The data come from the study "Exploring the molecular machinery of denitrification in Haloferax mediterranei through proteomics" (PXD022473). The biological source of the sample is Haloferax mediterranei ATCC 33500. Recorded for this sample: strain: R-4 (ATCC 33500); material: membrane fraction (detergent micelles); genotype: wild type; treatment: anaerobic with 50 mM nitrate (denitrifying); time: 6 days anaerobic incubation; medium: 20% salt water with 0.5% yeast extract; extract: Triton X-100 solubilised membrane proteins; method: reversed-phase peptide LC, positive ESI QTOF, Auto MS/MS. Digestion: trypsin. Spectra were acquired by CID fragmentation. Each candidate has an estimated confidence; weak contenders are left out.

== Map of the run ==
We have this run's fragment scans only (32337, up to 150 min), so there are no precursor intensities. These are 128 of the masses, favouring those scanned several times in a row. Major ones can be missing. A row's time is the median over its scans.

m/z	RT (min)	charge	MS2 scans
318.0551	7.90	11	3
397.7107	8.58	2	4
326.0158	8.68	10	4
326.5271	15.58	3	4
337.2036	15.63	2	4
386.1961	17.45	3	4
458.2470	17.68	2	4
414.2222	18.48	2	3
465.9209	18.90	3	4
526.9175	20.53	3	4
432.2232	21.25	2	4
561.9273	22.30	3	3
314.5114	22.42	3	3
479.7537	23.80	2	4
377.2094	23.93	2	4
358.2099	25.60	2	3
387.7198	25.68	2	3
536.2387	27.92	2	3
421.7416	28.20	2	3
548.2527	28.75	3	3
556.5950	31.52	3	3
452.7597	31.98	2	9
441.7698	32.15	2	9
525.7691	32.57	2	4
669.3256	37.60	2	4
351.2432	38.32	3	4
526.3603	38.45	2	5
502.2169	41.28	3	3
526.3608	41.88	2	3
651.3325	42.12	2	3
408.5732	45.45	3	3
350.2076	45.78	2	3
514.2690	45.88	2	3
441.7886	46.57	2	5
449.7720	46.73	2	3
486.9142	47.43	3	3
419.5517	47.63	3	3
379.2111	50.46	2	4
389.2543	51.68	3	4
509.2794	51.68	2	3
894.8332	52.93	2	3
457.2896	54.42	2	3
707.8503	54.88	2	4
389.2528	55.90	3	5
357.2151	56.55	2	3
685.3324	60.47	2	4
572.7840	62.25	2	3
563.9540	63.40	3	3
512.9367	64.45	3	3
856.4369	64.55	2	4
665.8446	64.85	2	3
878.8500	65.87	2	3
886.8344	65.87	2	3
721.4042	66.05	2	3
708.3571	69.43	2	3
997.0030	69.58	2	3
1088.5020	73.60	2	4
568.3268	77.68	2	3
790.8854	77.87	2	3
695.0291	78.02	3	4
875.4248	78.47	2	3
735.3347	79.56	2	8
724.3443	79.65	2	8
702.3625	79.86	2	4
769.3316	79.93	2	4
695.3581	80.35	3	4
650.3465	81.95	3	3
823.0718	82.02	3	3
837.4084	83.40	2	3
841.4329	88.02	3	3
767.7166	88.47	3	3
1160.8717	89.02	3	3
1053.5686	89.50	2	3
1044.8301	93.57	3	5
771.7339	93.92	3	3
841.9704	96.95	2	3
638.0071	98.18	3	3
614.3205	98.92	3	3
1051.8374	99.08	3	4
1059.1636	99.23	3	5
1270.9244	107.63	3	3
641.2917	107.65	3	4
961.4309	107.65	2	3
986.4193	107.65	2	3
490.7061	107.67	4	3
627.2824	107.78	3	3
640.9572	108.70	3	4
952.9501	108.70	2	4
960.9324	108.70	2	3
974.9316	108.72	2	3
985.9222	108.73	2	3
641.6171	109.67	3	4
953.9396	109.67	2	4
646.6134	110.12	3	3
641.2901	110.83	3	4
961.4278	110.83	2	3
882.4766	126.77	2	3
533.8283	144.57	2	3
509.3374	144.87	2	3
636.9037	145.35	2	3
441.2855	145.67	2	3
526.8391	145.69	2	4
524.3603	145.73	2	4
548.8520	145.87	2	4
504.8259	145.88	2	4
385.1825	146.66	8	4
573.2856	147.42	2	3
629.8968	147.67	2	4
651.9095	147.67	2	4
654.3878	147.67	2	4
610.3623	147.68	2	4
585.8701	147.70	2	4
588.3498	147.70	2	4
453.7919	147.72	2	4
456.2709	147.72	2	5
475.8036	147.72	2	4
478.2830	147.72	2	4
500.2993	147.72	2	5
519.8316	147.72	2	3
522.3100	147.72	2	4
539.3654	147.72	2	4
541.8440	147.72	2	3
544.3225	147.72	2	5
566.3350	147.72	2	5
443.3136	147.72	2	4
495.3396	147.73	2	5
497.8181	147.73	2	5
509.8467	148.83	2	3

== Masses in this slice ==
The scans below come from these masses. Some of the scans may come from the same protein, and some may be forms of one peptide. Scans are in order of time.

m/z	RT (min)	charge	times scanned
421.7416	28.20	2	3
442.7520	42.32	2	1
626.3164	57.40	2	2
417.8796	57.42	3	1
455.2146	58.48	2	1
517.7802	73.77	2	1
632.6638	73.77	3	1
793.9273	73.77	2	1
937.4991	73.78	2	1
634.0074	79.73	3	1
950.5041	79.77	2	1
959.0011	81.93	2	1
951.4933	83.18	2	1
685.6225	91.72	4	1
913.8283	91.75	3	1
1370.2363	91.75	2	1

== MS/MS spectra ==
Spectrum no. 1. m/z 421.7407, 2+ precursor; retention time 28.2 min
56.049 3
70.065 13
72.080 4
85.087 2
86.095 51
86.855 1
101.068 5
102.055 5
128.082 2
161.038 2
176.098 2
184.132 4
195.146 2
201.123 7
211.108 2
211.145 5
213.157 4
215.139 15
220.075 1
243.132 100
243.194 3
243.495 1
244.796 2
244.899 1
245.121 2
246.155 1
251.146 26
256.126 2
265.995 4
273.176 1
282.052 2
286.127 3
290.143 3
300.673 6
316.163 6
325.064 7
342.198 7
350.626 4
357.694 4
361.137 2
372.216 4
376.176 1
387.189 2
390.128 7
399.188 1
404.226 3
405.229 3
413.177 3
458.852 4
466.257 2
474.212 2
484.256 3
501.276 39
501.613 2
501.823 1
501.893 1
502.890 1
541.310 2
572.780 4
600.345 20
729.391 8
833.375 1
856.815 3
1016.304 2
Peak identities: y2 +AR (246.16), y4 +AS (404.23), y5 +P (501.28), y5 2+ (251.15), y6 +V (600.35), y6 2+ (300.67), y7 +Q[Deamidated] (729.39), b2 +IQ[Deamidated] (243.13), b3 +V (342.20), y3-NH3 (316.16), y5-NH3 (484.26), a2 (215.14), PAS internal (256.13), immonium P (70.07), immonium V (72.08), immonium L/I (86.10)
Leading candidate: IQ[Deamidated]VPASAR, probability 0.98

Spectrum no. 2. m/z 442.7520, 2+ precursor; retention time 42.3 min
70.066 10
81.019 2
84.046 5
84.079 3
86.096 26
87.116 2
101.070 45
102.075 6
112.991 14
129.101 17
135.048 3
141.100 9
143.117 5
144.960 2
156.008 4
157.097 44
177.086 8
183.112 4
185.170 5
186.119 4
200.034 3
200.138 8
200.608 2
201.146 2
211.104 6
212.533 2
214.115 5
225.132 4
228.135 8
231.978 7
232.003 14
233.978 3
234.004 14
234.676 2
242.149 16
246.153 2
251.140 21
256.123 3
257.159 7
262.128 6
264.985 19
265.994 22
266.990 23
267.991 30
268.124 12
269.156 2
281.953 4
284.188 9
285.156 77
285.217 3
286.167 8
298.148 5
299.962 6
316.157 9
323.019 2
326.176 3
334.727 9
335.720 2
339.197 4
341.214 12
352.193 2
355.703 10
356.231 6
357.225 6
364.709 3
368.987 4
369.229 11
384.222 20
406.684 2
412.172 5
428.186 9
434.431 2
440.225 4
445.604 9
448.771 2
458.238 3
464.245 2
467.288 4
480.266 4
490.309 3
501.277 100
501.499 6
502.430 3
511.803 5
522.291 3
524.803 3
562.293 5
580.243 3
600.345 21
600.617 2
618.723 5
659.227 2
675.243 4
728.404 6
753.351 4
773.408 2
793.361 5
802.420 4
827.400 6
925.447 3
Relative to scan 1, the neutral mass is about 42.02 Da heavier. The peaks in common include that scan's y2, y5, y5 2+ and y6. Shifted by that mass: scan 1's b2 to 285.16, b3 to 384.22.
Peak identities: y2 +AR (246.15), y5 +PAS (501.28), y5 2+ (251.14), y6 +V (600.35), y7 +Q (728.40), y7 2+ (364.71), b1 +[Carbamyl]-I (157.10), b2 +Q (285.16), b3 +V (384.22), y3-NH3 (316.16), y7-H2O 2+ (355.70), b4-NH3 (464.25), a1 (129.10), a2 (257.16), a3 (356.23), QV-CO internal (200.14), QV internal (228.14), immonium P (70.07), immonium Q-NH3 (84.05), immonium L/I (86.10), immonium Q (101.07), immonium Q M+1 (102.08)
Leading candidate: [Carbamyl]-IQVPASAR, probability 0.80

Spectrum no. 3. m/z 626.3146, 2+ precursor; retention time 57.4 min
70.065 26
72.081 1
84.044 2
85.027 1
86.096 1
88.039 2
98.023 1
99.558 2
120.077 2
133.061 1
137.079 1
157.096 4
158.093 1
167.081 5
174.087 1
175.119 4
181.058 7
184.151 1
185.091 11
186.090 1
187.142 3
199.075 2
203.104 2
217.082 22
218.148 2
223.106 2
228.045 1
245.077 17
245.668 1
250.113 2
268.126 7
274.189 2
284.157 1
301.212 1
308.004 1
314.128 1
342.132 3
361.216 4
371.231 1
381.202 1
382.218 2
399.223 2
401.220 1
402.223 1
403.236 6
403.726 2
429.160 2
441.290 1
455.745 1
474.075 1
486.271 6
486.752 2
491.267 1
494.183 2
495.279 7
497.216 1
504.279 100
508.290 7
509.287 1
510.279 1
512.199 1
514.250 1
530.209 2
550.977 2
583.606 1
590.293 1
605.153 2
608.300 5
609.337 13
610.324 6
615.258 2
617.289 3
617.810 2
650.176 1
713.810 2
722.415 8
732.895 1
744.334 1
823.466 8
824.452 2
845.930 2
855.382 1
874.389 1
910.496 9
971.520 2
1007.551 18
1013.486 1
Peak identities: y1 +R (175.12), y2 +V (274.19), y3 +S (361.22), y4 +F (508.29), y5 +T (609.34), y6 +L (722.42), y7 +T (823.47), y8 +S (910.50), y8 2+ (455.75), y9 +P (1007.55), y9 2+ (504.28), b2 +DE (245.08), b3 +P (342.13), b4 +S (429.16), b5 +T (530.21), b7 +LT (744.33), y1-NH3 (158.09), y4-NH3 (491.27), y7-H2O 2+ (403.24), y7-NH3 2+ (403.73), y9-H2O 2+ (495.28), b5-H2O (512.20), a1 (88.04), a2 (217.08), prec-NH3 2+ (617.81), PS-CO internal (157.10), PS-H2O internal (167.08), PS internal (185.09), PSTL internal (399.22), immonium P (70.07), immonium V (72.08), immonium E-H2O (84.04), immonium L/I (86.10)
Leading candidate: DEPSTLTFSVR, probability 0.99

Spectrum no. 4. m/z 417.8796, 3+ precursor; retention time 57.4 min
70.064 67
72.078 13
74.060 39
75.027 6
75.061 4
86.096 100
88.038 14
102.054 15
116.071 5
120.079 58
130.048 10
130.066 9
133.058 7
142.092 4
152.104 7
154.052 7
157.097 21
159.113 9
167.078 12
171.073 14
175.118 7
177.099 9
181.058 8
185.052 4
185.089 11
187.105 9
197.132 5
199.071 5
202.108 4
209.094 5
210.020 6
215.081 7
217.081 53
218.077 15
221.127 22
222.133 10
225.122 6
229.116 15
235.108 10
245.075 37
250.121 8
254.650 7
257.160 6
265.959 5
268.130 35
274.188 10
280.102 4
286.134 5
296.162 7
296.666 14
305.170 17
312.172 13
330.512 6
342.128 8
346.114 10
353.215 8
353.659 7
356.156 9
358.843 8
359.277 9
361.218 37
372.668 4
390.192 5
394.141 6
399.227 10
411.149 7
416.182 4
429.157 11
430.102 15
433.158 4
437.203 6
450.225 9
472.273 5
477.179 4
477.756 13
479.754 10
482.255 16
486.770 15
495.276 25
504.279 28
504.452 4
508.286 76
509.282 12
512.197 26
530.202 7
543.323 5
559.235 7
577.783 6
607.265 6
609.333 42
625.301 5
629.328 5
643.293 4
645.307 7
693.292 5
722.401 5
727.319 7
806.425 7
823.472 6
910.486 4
The same neutral mass as scan 3, in a different charge state and at about the same time. Recurring here: scan 3's y1, y2, y3, y4, y5, y7, y8 and y9 2+.
Peak identities: y1 +R (175.12), y2 +V (274.19), y3 +S (361.22), y4 +F (508.29), y4 2+ (254.65), y5 +T (609.33), y5 2+ (305.17), y7 +TL (823.47), y8 +S (910.49), y9 2+ +P (504.28), b2 +DE (245.08), b3 +P (342.13), b4 +S (429.16), b5 +T (530.20), b6 +L (643.29), y2-NH3 (257.16), y5-H2O 2+ (296.16), y7-NH3 (806.43), y9-H2O 2+ (495.28), b4-H2O (411.15), b5-H2O (512.20), a1 (88.04), a2 (217.08), PS-CO internal (157.10), PS internal (185.09), FS internal (235.11), immonium P (70.06), immonium V (72.08), immonium T (74.06), immonium L/I (86.10), immonium E (102.05), immonium F (120.08)
Leading candidate: DEPSTLTFSVR, probability 0.99

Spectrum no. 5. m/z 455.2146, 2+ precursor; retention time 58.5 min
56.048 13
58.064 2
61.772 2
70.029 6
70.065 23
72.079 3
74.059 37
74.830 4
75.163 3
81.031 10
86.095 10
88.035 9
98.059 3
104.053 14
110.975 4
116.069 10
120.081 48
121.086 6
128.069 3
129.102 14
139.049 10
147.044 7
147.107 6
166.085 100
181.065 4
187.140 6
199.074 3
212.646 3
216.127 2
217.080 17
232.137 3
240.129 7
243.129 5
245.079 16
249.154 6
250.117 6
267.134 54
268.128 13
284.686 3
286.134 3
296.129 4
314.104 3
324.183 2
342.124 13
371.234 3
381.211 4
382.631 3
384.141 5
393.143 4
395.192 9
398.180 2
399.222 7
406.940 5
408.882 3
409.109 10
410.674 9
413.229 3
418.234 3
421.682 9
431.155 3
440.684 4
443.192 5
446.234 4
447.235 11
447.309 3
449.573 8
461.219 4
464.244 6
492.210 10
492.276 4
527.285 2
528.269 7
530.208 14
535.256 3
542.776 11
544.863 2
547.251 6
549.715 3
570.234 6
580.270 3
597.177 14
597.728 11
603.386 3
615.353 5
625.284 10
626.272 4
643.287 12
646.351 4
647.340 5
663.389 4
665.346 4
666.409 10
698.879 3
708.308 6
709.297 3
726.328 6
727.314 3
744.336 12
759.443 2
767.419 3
Against scan 3, this peptide measures about 342.20 Da lighter. Recurring here: that scan's b2, b3, b5 and b7. Moved by the same mass: that scan's y4 to 166.09 (y1 here), y5 to 267.13 (y2 here), y9 to 665.35 (y6 here).
Peak identities: y1 +F (166.09), y2 +T (267.13), y6 (665.35), b2 +DE (245.08), b3 +P (342.12), b5 +ST (530.21), b6 +L (643.29), b7 +T (744.34), y6-H2O (647.34), b6-H2O (625.28), b7-H2O (726.33), a2 (217.08), PSTL internal (399.22), immonium P (70.07), immonium T (74.06), immonium L/I (86.10), immonium F (120.08)
Leading candidate: DEPSTLTF, probability 0.90

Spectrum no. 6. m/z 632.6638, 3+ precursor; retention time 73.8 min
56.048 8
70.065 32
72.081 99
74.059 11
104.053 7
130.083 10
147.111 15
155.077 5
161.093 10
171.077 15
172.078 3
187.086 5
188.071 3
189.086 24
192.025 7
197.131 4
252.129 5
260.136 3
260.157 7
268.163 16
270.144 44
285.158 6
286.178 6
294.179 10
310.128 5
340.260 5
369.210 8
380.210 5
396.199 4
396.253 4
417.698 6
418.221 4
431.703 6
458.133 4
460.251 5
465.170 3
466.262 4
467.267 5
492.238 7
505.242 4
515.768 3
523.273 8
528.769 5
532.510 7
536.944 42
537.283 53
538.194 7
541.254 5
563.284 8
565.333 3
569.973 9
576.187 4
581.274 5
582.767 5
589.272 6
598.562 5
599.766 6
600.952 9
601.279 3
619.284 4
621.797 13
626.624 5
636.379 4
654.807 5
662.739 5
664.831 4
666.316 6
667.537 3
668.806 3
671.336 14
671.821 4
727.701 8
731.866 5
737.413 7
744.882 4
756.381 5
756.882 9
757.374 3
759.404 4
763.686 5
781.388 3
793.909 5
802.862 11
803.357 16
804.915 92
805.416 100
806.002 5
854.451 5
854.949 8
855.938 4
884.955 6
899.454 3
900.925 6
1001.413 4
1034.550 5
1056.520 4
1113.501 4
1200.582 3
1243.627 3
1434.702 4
Peak identities: y1 +K (147.11), y1 2+ (74.06), y4 +GYV (466.26), y5 +V (565.33), y6 +A (636.38), y7 +T (737.41), y7 2+ (369.21), y10 +PAE (1034.55), y12 2+ +GE[Cation:Na] (621.80), y13 2+ +V (671.34), y15 2+ +GI (756.38), y16 2+ +P (804.92), y16 3+ (536.94), y17 2+ +V (854.45), b2 +TS (189.09), y1-NH3 (130.08), y9-H2O 2+ (460.25), b2-H2O (171.08), b3-H2O (270.14), a2 (161.09), a3 (260.16), PGI internal (268.16), immonium P (70.07), immonium V (72.08), y16 3+ M+1 (537.28), y15 2+ M+1 (756.88), y16 2+ M+1 (805.42), y17 2+ M+1 (854.95)
Leading candidate: TSVPGIVGEPAETAVGYVK + a sodium ion in place of a proton (+21.982 Da) (site open), probability 0.90

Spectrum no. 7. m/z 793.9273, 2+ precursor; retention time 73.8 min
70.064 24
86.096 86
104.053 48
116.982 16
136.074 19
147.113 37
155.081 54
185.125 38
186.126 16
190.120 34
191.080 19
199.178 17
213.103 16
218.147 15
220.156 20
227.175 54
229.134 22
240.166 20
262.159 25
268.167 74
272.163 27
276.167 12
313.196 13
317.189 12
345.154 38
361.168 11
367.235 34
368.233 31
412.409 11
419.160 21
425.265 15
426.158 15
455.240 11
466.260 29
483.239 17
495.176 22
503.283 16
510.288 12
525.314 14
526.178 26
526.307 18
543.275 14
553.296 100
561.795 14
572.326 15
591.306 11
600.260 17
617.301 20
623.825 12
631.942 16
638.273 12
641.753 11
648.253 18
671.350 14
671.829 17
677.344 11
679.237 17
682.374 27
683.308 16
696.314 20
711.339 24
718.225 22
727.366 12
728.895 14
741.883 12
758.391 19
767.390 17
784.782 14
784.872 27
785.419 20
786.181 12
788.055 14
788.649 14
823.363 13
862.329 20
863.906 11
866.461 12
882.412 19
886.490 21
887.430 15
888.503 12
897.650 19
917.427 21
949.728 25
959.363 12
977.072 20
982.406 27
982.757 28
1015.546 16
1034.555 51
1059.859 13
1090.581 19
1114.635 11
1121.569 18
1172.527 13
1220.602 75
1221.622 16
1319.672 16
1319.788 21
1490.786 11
Against scan 6, this peptide measures about 309.13 Da lighter. Shared peaks include scan 6's y1, y4 and y10.
Peak identities: y1 +K (147.11), y4 +GYV (466.26), y8 (866.46), y10 +PA (1034.56), y12 +GE (1220.60), y13 +V (1319.67), b2 +PG (155.08), b3 +I (268.17), b4 +V (367.24), b6 +GE (553.30), b12 (1121.57), a3 (240.17), prec-NH3 2+ (785.42), immonium P (70.06), immonium L/I (86.10), immonium Y (136.07)
Leading candidate: PGIVGEPAETAVGYVK, probability 0.65

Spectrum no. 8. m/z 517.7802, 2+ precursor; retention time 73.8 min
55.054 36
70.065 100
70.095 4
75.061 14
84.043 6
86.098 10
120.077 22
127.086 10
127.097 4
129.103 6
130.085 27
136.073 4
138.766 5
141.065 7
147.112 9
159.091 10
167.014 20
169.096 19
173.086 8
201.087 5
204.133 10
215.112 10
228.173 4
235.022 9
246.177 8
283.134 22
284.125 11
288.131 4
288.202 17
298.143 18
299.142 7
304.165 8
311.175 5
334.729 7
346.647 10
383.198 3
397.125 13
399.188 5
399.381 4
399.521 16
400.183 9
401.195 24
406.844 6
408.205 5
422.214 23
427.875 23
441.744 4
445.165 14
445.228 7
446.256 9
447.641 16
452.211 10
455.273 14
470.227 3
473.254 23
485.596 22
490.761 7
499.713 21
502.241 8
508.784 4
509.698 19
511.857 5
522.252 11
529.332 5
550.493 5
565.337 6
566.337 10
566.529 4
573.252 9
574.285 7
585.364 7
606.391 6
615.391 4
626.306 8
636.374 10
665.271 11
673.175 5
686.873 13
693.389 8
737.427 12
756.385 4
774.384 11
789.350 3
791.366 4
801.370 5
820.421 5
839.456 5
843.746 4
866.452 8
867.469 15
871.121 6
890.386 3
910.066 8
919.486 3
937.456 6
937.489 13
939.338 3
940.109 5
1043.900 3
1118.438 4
Against scan 6, the neutral mass is about 861.42 Da lighter. The peaks in common include that scan's y1, y5, y6 and y7.
Peak identities: y1 +K (147.11), y2 +V (246.18), y5 +VGY (565.34), y6 +A (636.37), y7 +T (737.43), y8 +E (866.45), y9 +A (937.49), b2 +PA (169.10), b3 +E (298.14), b4 +T (399.19), b5 +A (470.23), b7 +VG (626.31), y1-H2O (129.10), y1-NH3 (130.09), y9-H2O (919.49), b5-H2O (452.21), prec-H2O 2+ (508.78), immonium P (70.07)
Leading candidate: PAETAVGYVK, probability 0.99

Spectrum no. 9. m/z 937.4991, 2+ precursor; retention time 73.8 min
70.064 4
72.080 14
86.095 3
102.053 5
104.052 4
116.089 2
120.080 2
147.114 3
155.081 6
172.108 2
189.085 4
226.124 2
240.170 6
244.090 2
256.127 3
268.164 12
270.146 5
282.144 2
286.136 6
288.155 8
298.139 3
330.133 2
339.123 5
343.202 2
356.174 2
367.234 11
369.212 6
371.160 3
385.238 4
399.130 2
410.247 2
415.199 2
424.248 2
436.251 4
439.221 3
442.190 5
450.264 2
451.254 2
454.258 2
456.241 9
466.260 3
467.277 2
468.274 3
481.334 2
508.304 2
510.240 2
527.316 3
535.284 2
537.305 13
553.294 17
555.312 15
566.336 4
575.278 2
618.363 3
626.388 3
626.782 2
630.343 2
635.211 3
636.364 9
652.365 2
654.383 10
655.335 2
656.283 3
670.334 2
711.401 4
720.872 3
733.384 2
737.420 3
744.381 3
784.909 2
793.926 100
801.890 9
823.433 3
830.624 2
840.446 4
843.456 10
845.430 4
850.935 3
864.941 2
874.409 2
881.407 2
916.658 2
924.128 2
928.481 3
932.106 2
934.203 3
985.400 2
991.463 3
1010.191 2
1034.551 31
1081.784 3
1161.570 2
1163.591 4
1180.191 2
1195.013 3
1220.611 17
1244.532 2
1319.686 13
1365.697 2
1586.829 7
Relative to scan 6, the neutral mass is about 21.99 Da lighter. Recurring here: that scan's b2, y1, y4, y6, y7 and y10. Moved by the same mass, divided by the ion's charge: that scan's y16 2+ to 793.93, y17 2+ to 843.46.
Peak identities: y1 +K (147.11), y4 +GYV (466.26), y6 +AV (636.36), y7 +T (737.42), y10 +PAE (1034.55), y11 +E (1163.59), y12 +G (1220.61), y13 +V (1319.69), y16 +PGI (1586.83), y16 2+ (793.93), y17 2+ +V (843.46), b2 +TS (189.09), b3 +V (288.16), b6 +PGI (555.31), b7 +V (654.38), b8 +G (711.40), b9 +E (840.45), y16-H2O 2+ (784.91), b3-H2O (270.15), b6-H2O (537.31), a6 (527.32), a7 (626.39), prec-H2O 2+ (928.48), PG internal (155.08), PGI internal (268.16), EPA internal (298.14), VPGI internal (367.23), PGIVGE internal (553.29), immonium P (70.06), immonium V (72.08), immonium L/I (86.10), immonium E (102.05)
Leading candidate: TSVPGIVGEPAETAVGYVK, probability 0.99

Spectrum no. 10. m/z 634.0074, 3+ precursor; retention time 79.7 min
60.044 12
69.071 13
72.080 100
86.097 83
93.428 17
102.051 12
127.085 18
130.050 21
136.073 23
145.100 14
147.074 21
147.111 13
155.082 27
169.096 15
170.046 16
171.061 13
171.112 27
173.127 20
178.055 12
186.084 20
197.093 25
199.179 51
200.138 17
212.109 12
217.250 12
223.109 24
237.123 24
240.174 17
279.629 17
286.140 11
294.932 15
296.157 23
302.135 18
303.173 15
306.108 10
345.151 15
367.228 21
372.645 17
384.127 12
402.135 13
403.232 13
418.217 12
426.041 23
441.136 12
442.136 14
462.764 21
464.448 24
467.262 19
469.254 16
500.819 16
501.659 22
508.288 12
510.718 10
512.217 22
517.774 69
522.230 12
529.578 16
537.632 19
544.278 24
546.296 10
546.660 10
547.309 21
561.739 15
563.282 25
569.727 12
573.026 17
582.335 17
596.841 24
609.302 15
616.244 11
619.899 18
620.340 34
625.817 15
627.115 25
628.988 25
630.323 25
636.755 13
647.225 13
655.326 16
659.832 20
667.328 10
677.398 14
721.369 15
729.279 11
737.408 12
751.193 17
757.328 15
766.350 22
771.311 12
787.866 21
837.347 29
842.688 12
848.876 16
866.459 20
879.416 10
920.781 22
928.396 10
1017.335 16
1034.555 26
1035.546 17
Peak identities: y1 +K (147.11), y9 2+ (469.25), y10 2+ +P (517.77), b8 (737.41), b9 +E (866.46), b11 +PA (1034.56), b2-H2O (197.09), b3-H2O (296.16), VGE internal (286.14), AET internal (302.14), immonium S (60.04), immonium V (72.08), immonium L/I (86.10), immonium Y (136.07)
Leading candidate: [Delta:H(2)C(2)]-TSVPGIVGEPAETAVGYVK, probability 0.35

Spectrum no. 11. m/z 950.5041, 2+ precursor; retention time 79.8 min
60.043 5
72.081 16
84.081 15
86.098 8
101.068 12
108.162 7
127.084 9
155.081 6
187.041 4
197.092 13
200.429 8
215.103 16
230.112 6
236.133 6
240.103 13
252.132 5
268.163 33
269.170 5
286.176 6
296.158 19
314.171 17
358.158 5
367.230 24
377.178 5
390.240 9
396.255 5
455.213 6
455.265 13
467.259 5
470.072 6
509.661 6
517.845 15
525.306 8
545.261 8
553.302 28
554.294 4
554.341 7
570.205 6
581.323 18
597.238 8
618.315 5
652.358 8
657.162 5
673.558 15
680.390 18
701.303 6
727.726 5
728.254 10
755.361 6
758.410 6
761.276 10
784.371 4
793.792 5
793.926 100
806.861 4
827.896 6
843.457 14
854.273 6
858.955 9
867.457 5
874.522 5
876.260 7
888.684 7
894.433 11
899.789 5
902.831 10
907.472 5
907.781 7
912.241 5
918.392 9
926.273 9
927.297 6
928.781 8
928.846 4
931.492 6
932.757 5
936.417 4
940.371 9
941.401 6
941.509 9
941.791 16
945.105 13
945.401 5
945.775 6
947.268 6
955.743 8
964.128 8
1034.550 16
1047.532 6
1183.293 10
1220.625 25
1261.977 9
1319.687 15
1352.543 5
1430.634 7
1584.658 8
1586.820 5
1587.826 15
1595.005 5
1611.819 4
Peak identities: y12 (1220.63), y13 +V (1319.69), y16 +PGI (1586.82), y16 2+ (793.93), y17 2+ +V (843.46), b2 +[Delta:H(2)C(2)]-TS (215.10), b3 +V (314.17), b6 +PGI (581.32), b7 +V (680.39), b11 (1034.55), b2-H2O (197.09), b3-H2O (296.16), a3 (286.18), prec-H2O 2+ (941.51), PGI internal (268.16), immonium S (60.04), immonium V (72.08), immonium K-NH3 (84.08), immonium L/I (86.10)
Leading candidate: [Delta:H(2)C(2)]-TSVPGIVGEPAETAVGYVK, probability 0.40

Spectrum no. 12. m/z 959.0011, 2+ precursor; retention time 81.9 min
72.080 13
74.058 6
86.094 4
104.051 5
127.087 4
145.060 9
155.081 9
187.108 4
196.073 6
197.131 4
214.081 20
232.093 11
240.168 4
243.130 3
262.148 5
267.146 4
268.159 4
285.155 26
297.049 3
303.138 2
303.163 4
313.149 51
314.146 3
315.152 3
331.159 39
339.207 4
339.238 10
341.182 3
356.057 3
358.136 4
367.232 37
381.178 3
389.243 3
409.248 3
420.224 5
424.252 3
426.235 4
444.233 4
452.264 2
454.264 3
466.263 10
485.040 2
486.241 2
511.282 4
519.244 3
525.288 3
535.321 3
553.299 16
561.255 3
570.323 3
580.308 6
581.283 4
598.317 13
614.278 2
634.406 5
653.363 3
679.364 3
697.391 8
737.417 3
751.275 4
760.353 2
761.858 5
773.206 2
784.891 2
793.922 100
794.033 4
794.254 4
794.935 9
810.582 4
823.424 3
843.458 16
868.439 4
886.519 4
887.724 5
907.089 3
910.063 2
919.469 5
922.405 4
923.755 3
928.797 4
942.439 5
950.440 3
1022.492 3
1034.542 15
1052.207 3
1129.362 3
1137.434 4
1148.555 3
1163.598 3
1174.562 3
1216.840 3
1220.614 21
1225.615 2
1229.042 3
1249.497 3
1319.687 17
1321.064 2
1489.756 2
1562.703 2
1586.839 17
Against scan 9, this peptide measures about 43.00 Da heavier. The peaks in common include scan 9's y7, y10, y11, y12, y13, y16, y16 2+ and y17 2+. Shifted by that mass: scan 9's b2 to 232.09, b3 to 331.16, b6 to 598.32, b7 to 697.39.
Peak identities: y3 +YVK (409.25), y4 +G (466.26), y7 +TAV (737.42), y10 +PAE (1034.54), y11 +E (1163.60), y12 +G (1220.61), y13 +V (1319.69), y16 +PGI (1586.84), y16 2+ (793.92), y17 2+ +V (843.46), b1 +[Carbamyl]-T (145.06), b2 +S (232.09), b3 +V (331.16), b6 +PGI (598.32), b7 +V (697.39), b2-H2O (214.08), b3-H2O (313.15), b6-H2O (580.31), a3 (303.16), a6 (570.32), PG-CO internal (127.09), PG internal (155.08), SV internal (187.11), SVPG internal (341.18), VPGI internal (367.23), PGIVG internal (424.25), PGIVGE internal (553.30), immonium V (72.08), immonium T (74.06), immonium L/I (86.09)
Leading candidate: [Carbamyl]-TSVPGIVGEPAETAVGYVK, probability 0.90

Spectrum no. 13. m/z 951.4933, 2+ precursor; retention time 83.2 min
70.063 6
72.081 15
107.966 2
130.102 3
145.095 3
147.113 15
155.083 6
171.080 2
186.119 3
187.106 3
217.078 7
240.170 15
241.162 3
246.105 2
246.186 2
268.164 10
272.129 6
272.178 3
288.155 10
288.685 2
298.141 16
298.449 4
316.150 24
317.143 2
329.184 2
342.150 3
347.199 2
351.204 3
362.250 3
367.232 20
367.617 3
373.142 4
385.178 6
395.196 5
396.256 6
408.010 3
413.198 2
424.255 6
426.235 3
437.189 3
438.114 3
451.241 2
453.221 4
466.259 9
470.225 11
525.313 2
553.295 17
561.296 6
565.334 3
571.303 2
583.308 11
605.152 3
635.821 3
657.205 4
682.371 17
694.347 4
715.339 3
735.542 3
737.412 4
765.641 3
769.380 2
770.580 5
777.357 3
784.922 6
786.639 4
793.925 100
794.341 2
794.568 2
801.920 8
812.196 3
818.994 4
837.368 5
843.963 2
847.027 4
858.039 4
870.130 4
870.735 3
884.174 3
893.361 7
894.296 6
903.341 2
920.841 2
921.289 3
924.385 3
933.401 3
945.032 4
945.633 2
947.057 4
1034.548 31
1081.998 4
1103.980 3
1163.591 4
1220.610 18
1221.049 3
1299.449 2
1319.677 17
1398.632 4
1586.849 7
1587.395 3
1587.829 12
Against scan 9, the neutral mass is about 27.99 Da heavier. Shared peaks include that scan's y4, y7, y10, y11, y12, y13, y16 and y16 2+. Shifted by that mass: that scan's b2 to 217.08, b3 to 316.15, b6 to 583.31, b7 to 682.37.
Peak identities: y1 +K (147.11), y4 +GYV (466.26), y5 +V (565.33), y7 +TA (737.41), y10 +PAE (1034.55), y11 +E (1163.59), y12 +G (1220.61), y13 +V (1319.68), y16 +PGI (1586.85), y16 2+ (793.93), b2 +[Formyl]-TS (217.08), b3 +V (316.15), b4 +P (413.20), b5 +G (470.23), b6 +I (583.31), b7 +V (682.37), y16-H2O 2+ (784.92), b3-H2O (298.14), b4-H2O (395.20), a3 (288.16), PG internal (155.08), SV internal (187.11), PGI internal (268.16), VPGI internal (367.23), PGIVG internal (424.26), PGIVGE internal (553.30), immonium P (70.06), immonium V (72.08)
Leading candidate: [Formyl]-TSVPGIVGEPAETAVGYVK, probability 0.80; alternatively TS[Formyl]VPGIVGEPAETAVGYVK, probability 0.05

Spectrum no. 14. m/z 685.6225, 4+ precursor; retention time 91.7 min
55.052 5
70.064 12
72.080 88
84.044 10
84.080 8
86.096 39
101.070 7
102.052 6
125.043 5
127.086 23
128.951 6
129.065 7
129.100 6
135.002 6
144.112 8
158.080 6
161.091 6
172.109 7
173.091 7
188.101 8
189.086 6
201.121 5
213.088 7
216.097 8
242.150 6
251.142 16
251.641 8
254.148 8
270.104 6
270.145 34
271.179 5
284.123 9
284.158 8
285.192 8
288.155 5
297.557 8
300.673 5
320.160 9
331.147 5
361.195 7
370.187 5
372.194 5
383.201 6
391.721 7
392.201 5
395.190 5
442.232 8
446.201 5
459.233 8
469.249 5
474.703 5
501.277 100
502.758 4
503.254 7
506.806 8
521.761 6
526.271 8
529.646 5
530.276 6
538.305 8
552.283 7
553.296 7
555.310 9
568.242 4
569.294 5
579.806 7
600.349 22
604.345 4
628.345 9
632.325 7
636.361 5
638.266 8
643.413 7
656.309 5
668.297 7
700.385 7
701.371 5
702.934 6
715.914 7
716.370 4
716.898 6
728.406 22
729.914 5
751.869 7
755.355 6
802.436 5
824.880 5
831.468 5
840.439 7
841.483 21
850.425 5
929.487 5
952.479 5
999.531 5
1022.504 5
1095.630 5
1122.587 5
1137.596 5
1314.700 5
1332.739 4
Peak identities: y5 (501.28), y5 2+ (251.14), y6 +V (600.35), y6 2+ (300.67), y7 +Q (728.41), y8 +I (841.48), y9 2+ +K[Carbamyl] (506.81), y13 2+ (715.91), b2 +TS (189.09), b3 +V (288.16), b5 +PG (442.23), b6 +I (555.31), b9 +VGE (840.44), b12 +PAE (1137.60), y12-NH3 (1314.70), b3-H2O (270.15), b7-H2O (636.36), a2 (161.09), TA internal (173.09), IQ internal (242.15), VPG internal (254.15), GEP internal (284.12), SVP internal (284.16), K[Carbamyl]I internal (285.19), VGY internal (320.16), PGIVGE internal (553.30), PAETAV internal (569.29), immonium P (70.06), immonium V (72.08), immonium E-H2O (84.04), immonium L/I (86.10), immonium Q (101.07)
Leading candidate: TSVPGIVGEPAETAVGYVK[Carbamyl]IQVPASAR, probability 0.40

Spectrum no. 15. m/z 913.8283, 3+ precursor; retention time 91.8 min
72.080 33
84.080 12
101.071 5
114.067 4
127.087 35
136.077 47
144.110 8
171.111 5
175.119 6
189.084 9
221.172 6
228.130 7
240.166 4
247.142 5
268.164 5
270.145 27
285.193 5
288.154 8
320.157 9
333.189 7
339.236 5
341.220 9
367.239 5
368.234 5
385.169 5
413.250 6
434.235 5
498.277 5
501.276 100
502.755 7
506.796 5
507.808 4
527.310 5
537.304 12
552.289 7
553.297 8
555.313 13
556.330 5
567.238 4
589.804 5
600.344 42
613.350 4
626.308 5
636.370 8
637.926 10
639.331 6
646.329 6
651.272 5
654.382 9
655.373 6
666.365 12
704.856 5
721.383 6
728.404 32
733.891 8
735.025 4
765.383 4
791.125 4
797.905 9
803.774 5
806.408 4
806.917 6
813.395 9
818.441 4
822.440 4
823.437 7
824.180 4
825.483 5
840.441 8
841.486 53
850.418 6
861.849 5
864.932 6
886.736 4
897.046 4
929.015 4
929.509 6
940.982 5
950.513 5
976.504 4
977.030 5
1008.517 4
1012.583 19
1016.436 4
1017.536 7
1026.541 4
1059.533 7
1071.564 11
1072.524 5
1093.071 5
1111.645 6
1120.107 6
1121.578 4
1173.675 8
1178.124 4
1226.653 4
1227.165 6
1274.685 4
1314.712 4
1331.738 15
Compared with scan 9, this peptide measures about 865.48 Da heavier. Shared peaks include scan 9's b2, b3, b6, b7 and b9. Shifted by that mass, divided by the ion's charge: that scan's y1 to 1012.58 (y9 here), y4 to 1331.74 (y12 here), y16 2+ to 1226.65 (y24 2+ here).
Peak identities: y1 +R (175.12), y3 +SA (333.19), y5 +PA (501.28), y6 +V (600.34), y7 +Q (728.40), y8 +I (841.49), y9 +K[Carbamyl] (1012.58), y9 2+ (506.80), y10 +V (1111.65), y10 2+ (556.33), y12 +GY (1331.74), y12 2+ (666.37), y18 2+ (950.51), y21 2+ +VGE (1093.07), y23 2+ +GI (1178.12), y24 2+ +P (1226.65), b2 +TS (189.08), b3 +V (288.15), b6 +PGI (555.31), b7 +V (654.38), b9 +GE (840.44), b11 +PA (1008.52), b22 2+ (1120.11), y9-NH3 2+ (498.28), y12-NH3 (1314.71), b3-H2O (270.15), b6-H2O (537.30), b7-H2O (636.37), b9-H2O (822.44), b19-H2O 2+ (940.98), GI internal (171.11), PGI internal (268.16), K[Carbamyl]I internal (285.19), VGY internal (320.16), K[Carbamyl]IQ internal (413.25), YVK[Carbamyl] internal (434.24), PGIVGE internal (553.30), immonium V (72.08), immonium Q (101.07), immonium Y (136.08)
Leading candidate: TSVPGIVGEPAETAVGYVK[Carbamyl]IQVPASAR, probability 0.90

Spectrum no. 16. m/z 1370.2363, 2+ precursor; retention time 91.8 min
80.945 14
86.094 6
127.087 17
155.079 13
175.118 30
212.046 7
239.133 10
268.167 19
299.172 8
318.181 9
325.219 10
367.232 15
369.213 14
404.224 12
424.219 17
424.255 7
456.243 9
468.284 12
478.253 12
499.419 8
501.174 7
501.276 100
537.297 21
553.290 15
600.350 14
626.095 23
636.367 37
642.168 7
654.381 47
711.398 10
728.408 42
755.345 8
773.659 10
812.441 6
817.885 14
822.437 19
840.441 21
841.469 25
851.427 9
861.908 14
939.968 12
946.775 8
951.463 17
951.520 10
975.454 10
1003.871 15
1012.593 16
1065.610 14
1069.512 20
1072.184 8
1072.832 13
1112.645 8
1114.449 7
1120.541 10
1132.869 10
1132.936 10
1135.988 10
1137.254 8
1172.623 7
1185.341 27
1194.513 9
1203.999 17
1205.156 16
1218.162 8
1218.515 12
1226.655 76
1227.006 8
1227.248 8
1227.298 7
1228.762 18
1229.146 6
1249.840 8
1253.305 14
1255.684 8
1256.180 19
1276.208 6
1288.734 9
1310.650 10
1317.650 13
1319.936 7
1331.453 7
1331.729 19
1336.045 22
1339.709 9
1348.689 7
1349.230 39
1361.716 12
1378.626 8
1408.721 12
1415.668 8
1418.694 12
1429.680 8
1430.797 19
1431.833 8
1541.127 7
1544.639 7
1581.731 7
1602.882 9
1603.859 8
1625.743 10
Same neutral mass as scan 15, at another charge and at about the same time. The peaks in common include that scan's b9, y1, y5, y6, y7, y9, y12 and y24 2+.
Peak identities: y1 +R (175.12), y4 +ASA (404.22), y5 +P (501.28), y6 +V (600.35), y7 +Q (728.41), y9 +K[Carbamyl]I (1012.59), y12 +GYV (1331.73), y13 +V (1430.80), y15 +TA (1602.88), y24 2+ (1226.66), y25 2+ +V (1276.21), b7 (654.38), b8 +G (711.40), b9 +E (840.44), b15 (1408.72), y24-NH3 2+ (1218.16), b5-H2O (424.22), b6-H2O (537.30), b7-H2O (636.37), b9-H2O (822.44), prec-NH3 2+ (1361.72), PGI internal (268.17), VPGI internal (367.23), PGIVG internal (424.26), immonium L/I (86.09)
Leading candidate: TSVPGIVGEPAETAVGYVK[Carbamyl]IQVPASAR, probability 0.90

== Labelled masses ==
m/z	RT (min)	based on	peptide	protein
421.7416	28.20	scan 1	IQ[Deamidated]VPASAR	Uncharacterized protein (I3R6P9)
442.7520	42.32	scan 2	[Carbamyl]-IQVPASAR (uncertain)	Uncharacterized protein (I3R6P9), if the peptide is right
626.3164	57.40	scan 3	DEPSTLTFSVR	Uncharacterized protein (I3R6P9)
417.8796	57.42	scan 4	DEPSTLTFSVR	Uncharacterized protein (I3R6P9)
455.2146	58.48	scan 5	DEPSTLTF	Uncharacterized protein (I3R6P9)
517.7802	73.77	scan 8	PAETAVGYVK	Uncharacterized protein (I3R6P9)
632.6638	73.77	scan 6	TSVPGIVGEPAETAVGYVK with a sodium ion in place of a proton (+21.982 Da) (unlocalised)	Uncharacterized protein (I3R6P9)
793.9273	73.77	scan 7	PGIVGEPAETAVGYVK (uncertain)	Uncharacterized protein (I3R6P9), if the peptide is right
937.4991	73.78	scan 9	TSVPGIVGEPAETAVGYVK	Uncharacterized protein (I3R6P9)
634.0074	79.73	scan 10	[Delta:H(2)C(2)]-TSVPGIVGEPAETAVGYVK (only a guess)	Uncharacterized protein (I3R6P9), if the peptide is right
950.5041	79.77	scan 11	[Delta:H(2)C(2)]-TSVPGIVGEPAETAVGYVK (only a guess)	Uncharacterized protein (I3R6P9), if the peptide is right
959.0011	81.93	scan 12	[Carbamyl]-TSVPGIVGEPAETAVGYVK	Uncharacterized protein (I3R6P9)
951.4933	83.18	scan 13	[Formyl]-TSVPGIVGEPAETAVGYVK (site uncertain)	Uncharacterized protein (I3R6P9)
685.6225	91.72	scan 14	TSVPGIVGEPAETAVGYVK[Carbamyl]IQVPASAR (only a guess)	Uncharacterized protein (I3R6P9), if the peptide is right
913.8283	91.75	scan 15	TSVPGIVGEPAETAVGYVK[Carbamyl]IQVPASAR	Uncharacterized protein (I3R6P9)
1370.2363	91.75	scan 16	TSVPGIVGEPAETAVGYVK[Carbamyl]IQVPASAR	Uncharacterized protein (I3R6P9)

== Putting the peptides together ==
- Scans 1, 3, 4, 5, 6, 8, 9, 12, 13, 15 and 16: 6 peptides of Uncharacterized protein (HFX_2220, I3R6P9). These scans cover residues 2083-2120 of its 2245 residues. Scans 2, 7, 10, 11 and 14 may belong here too.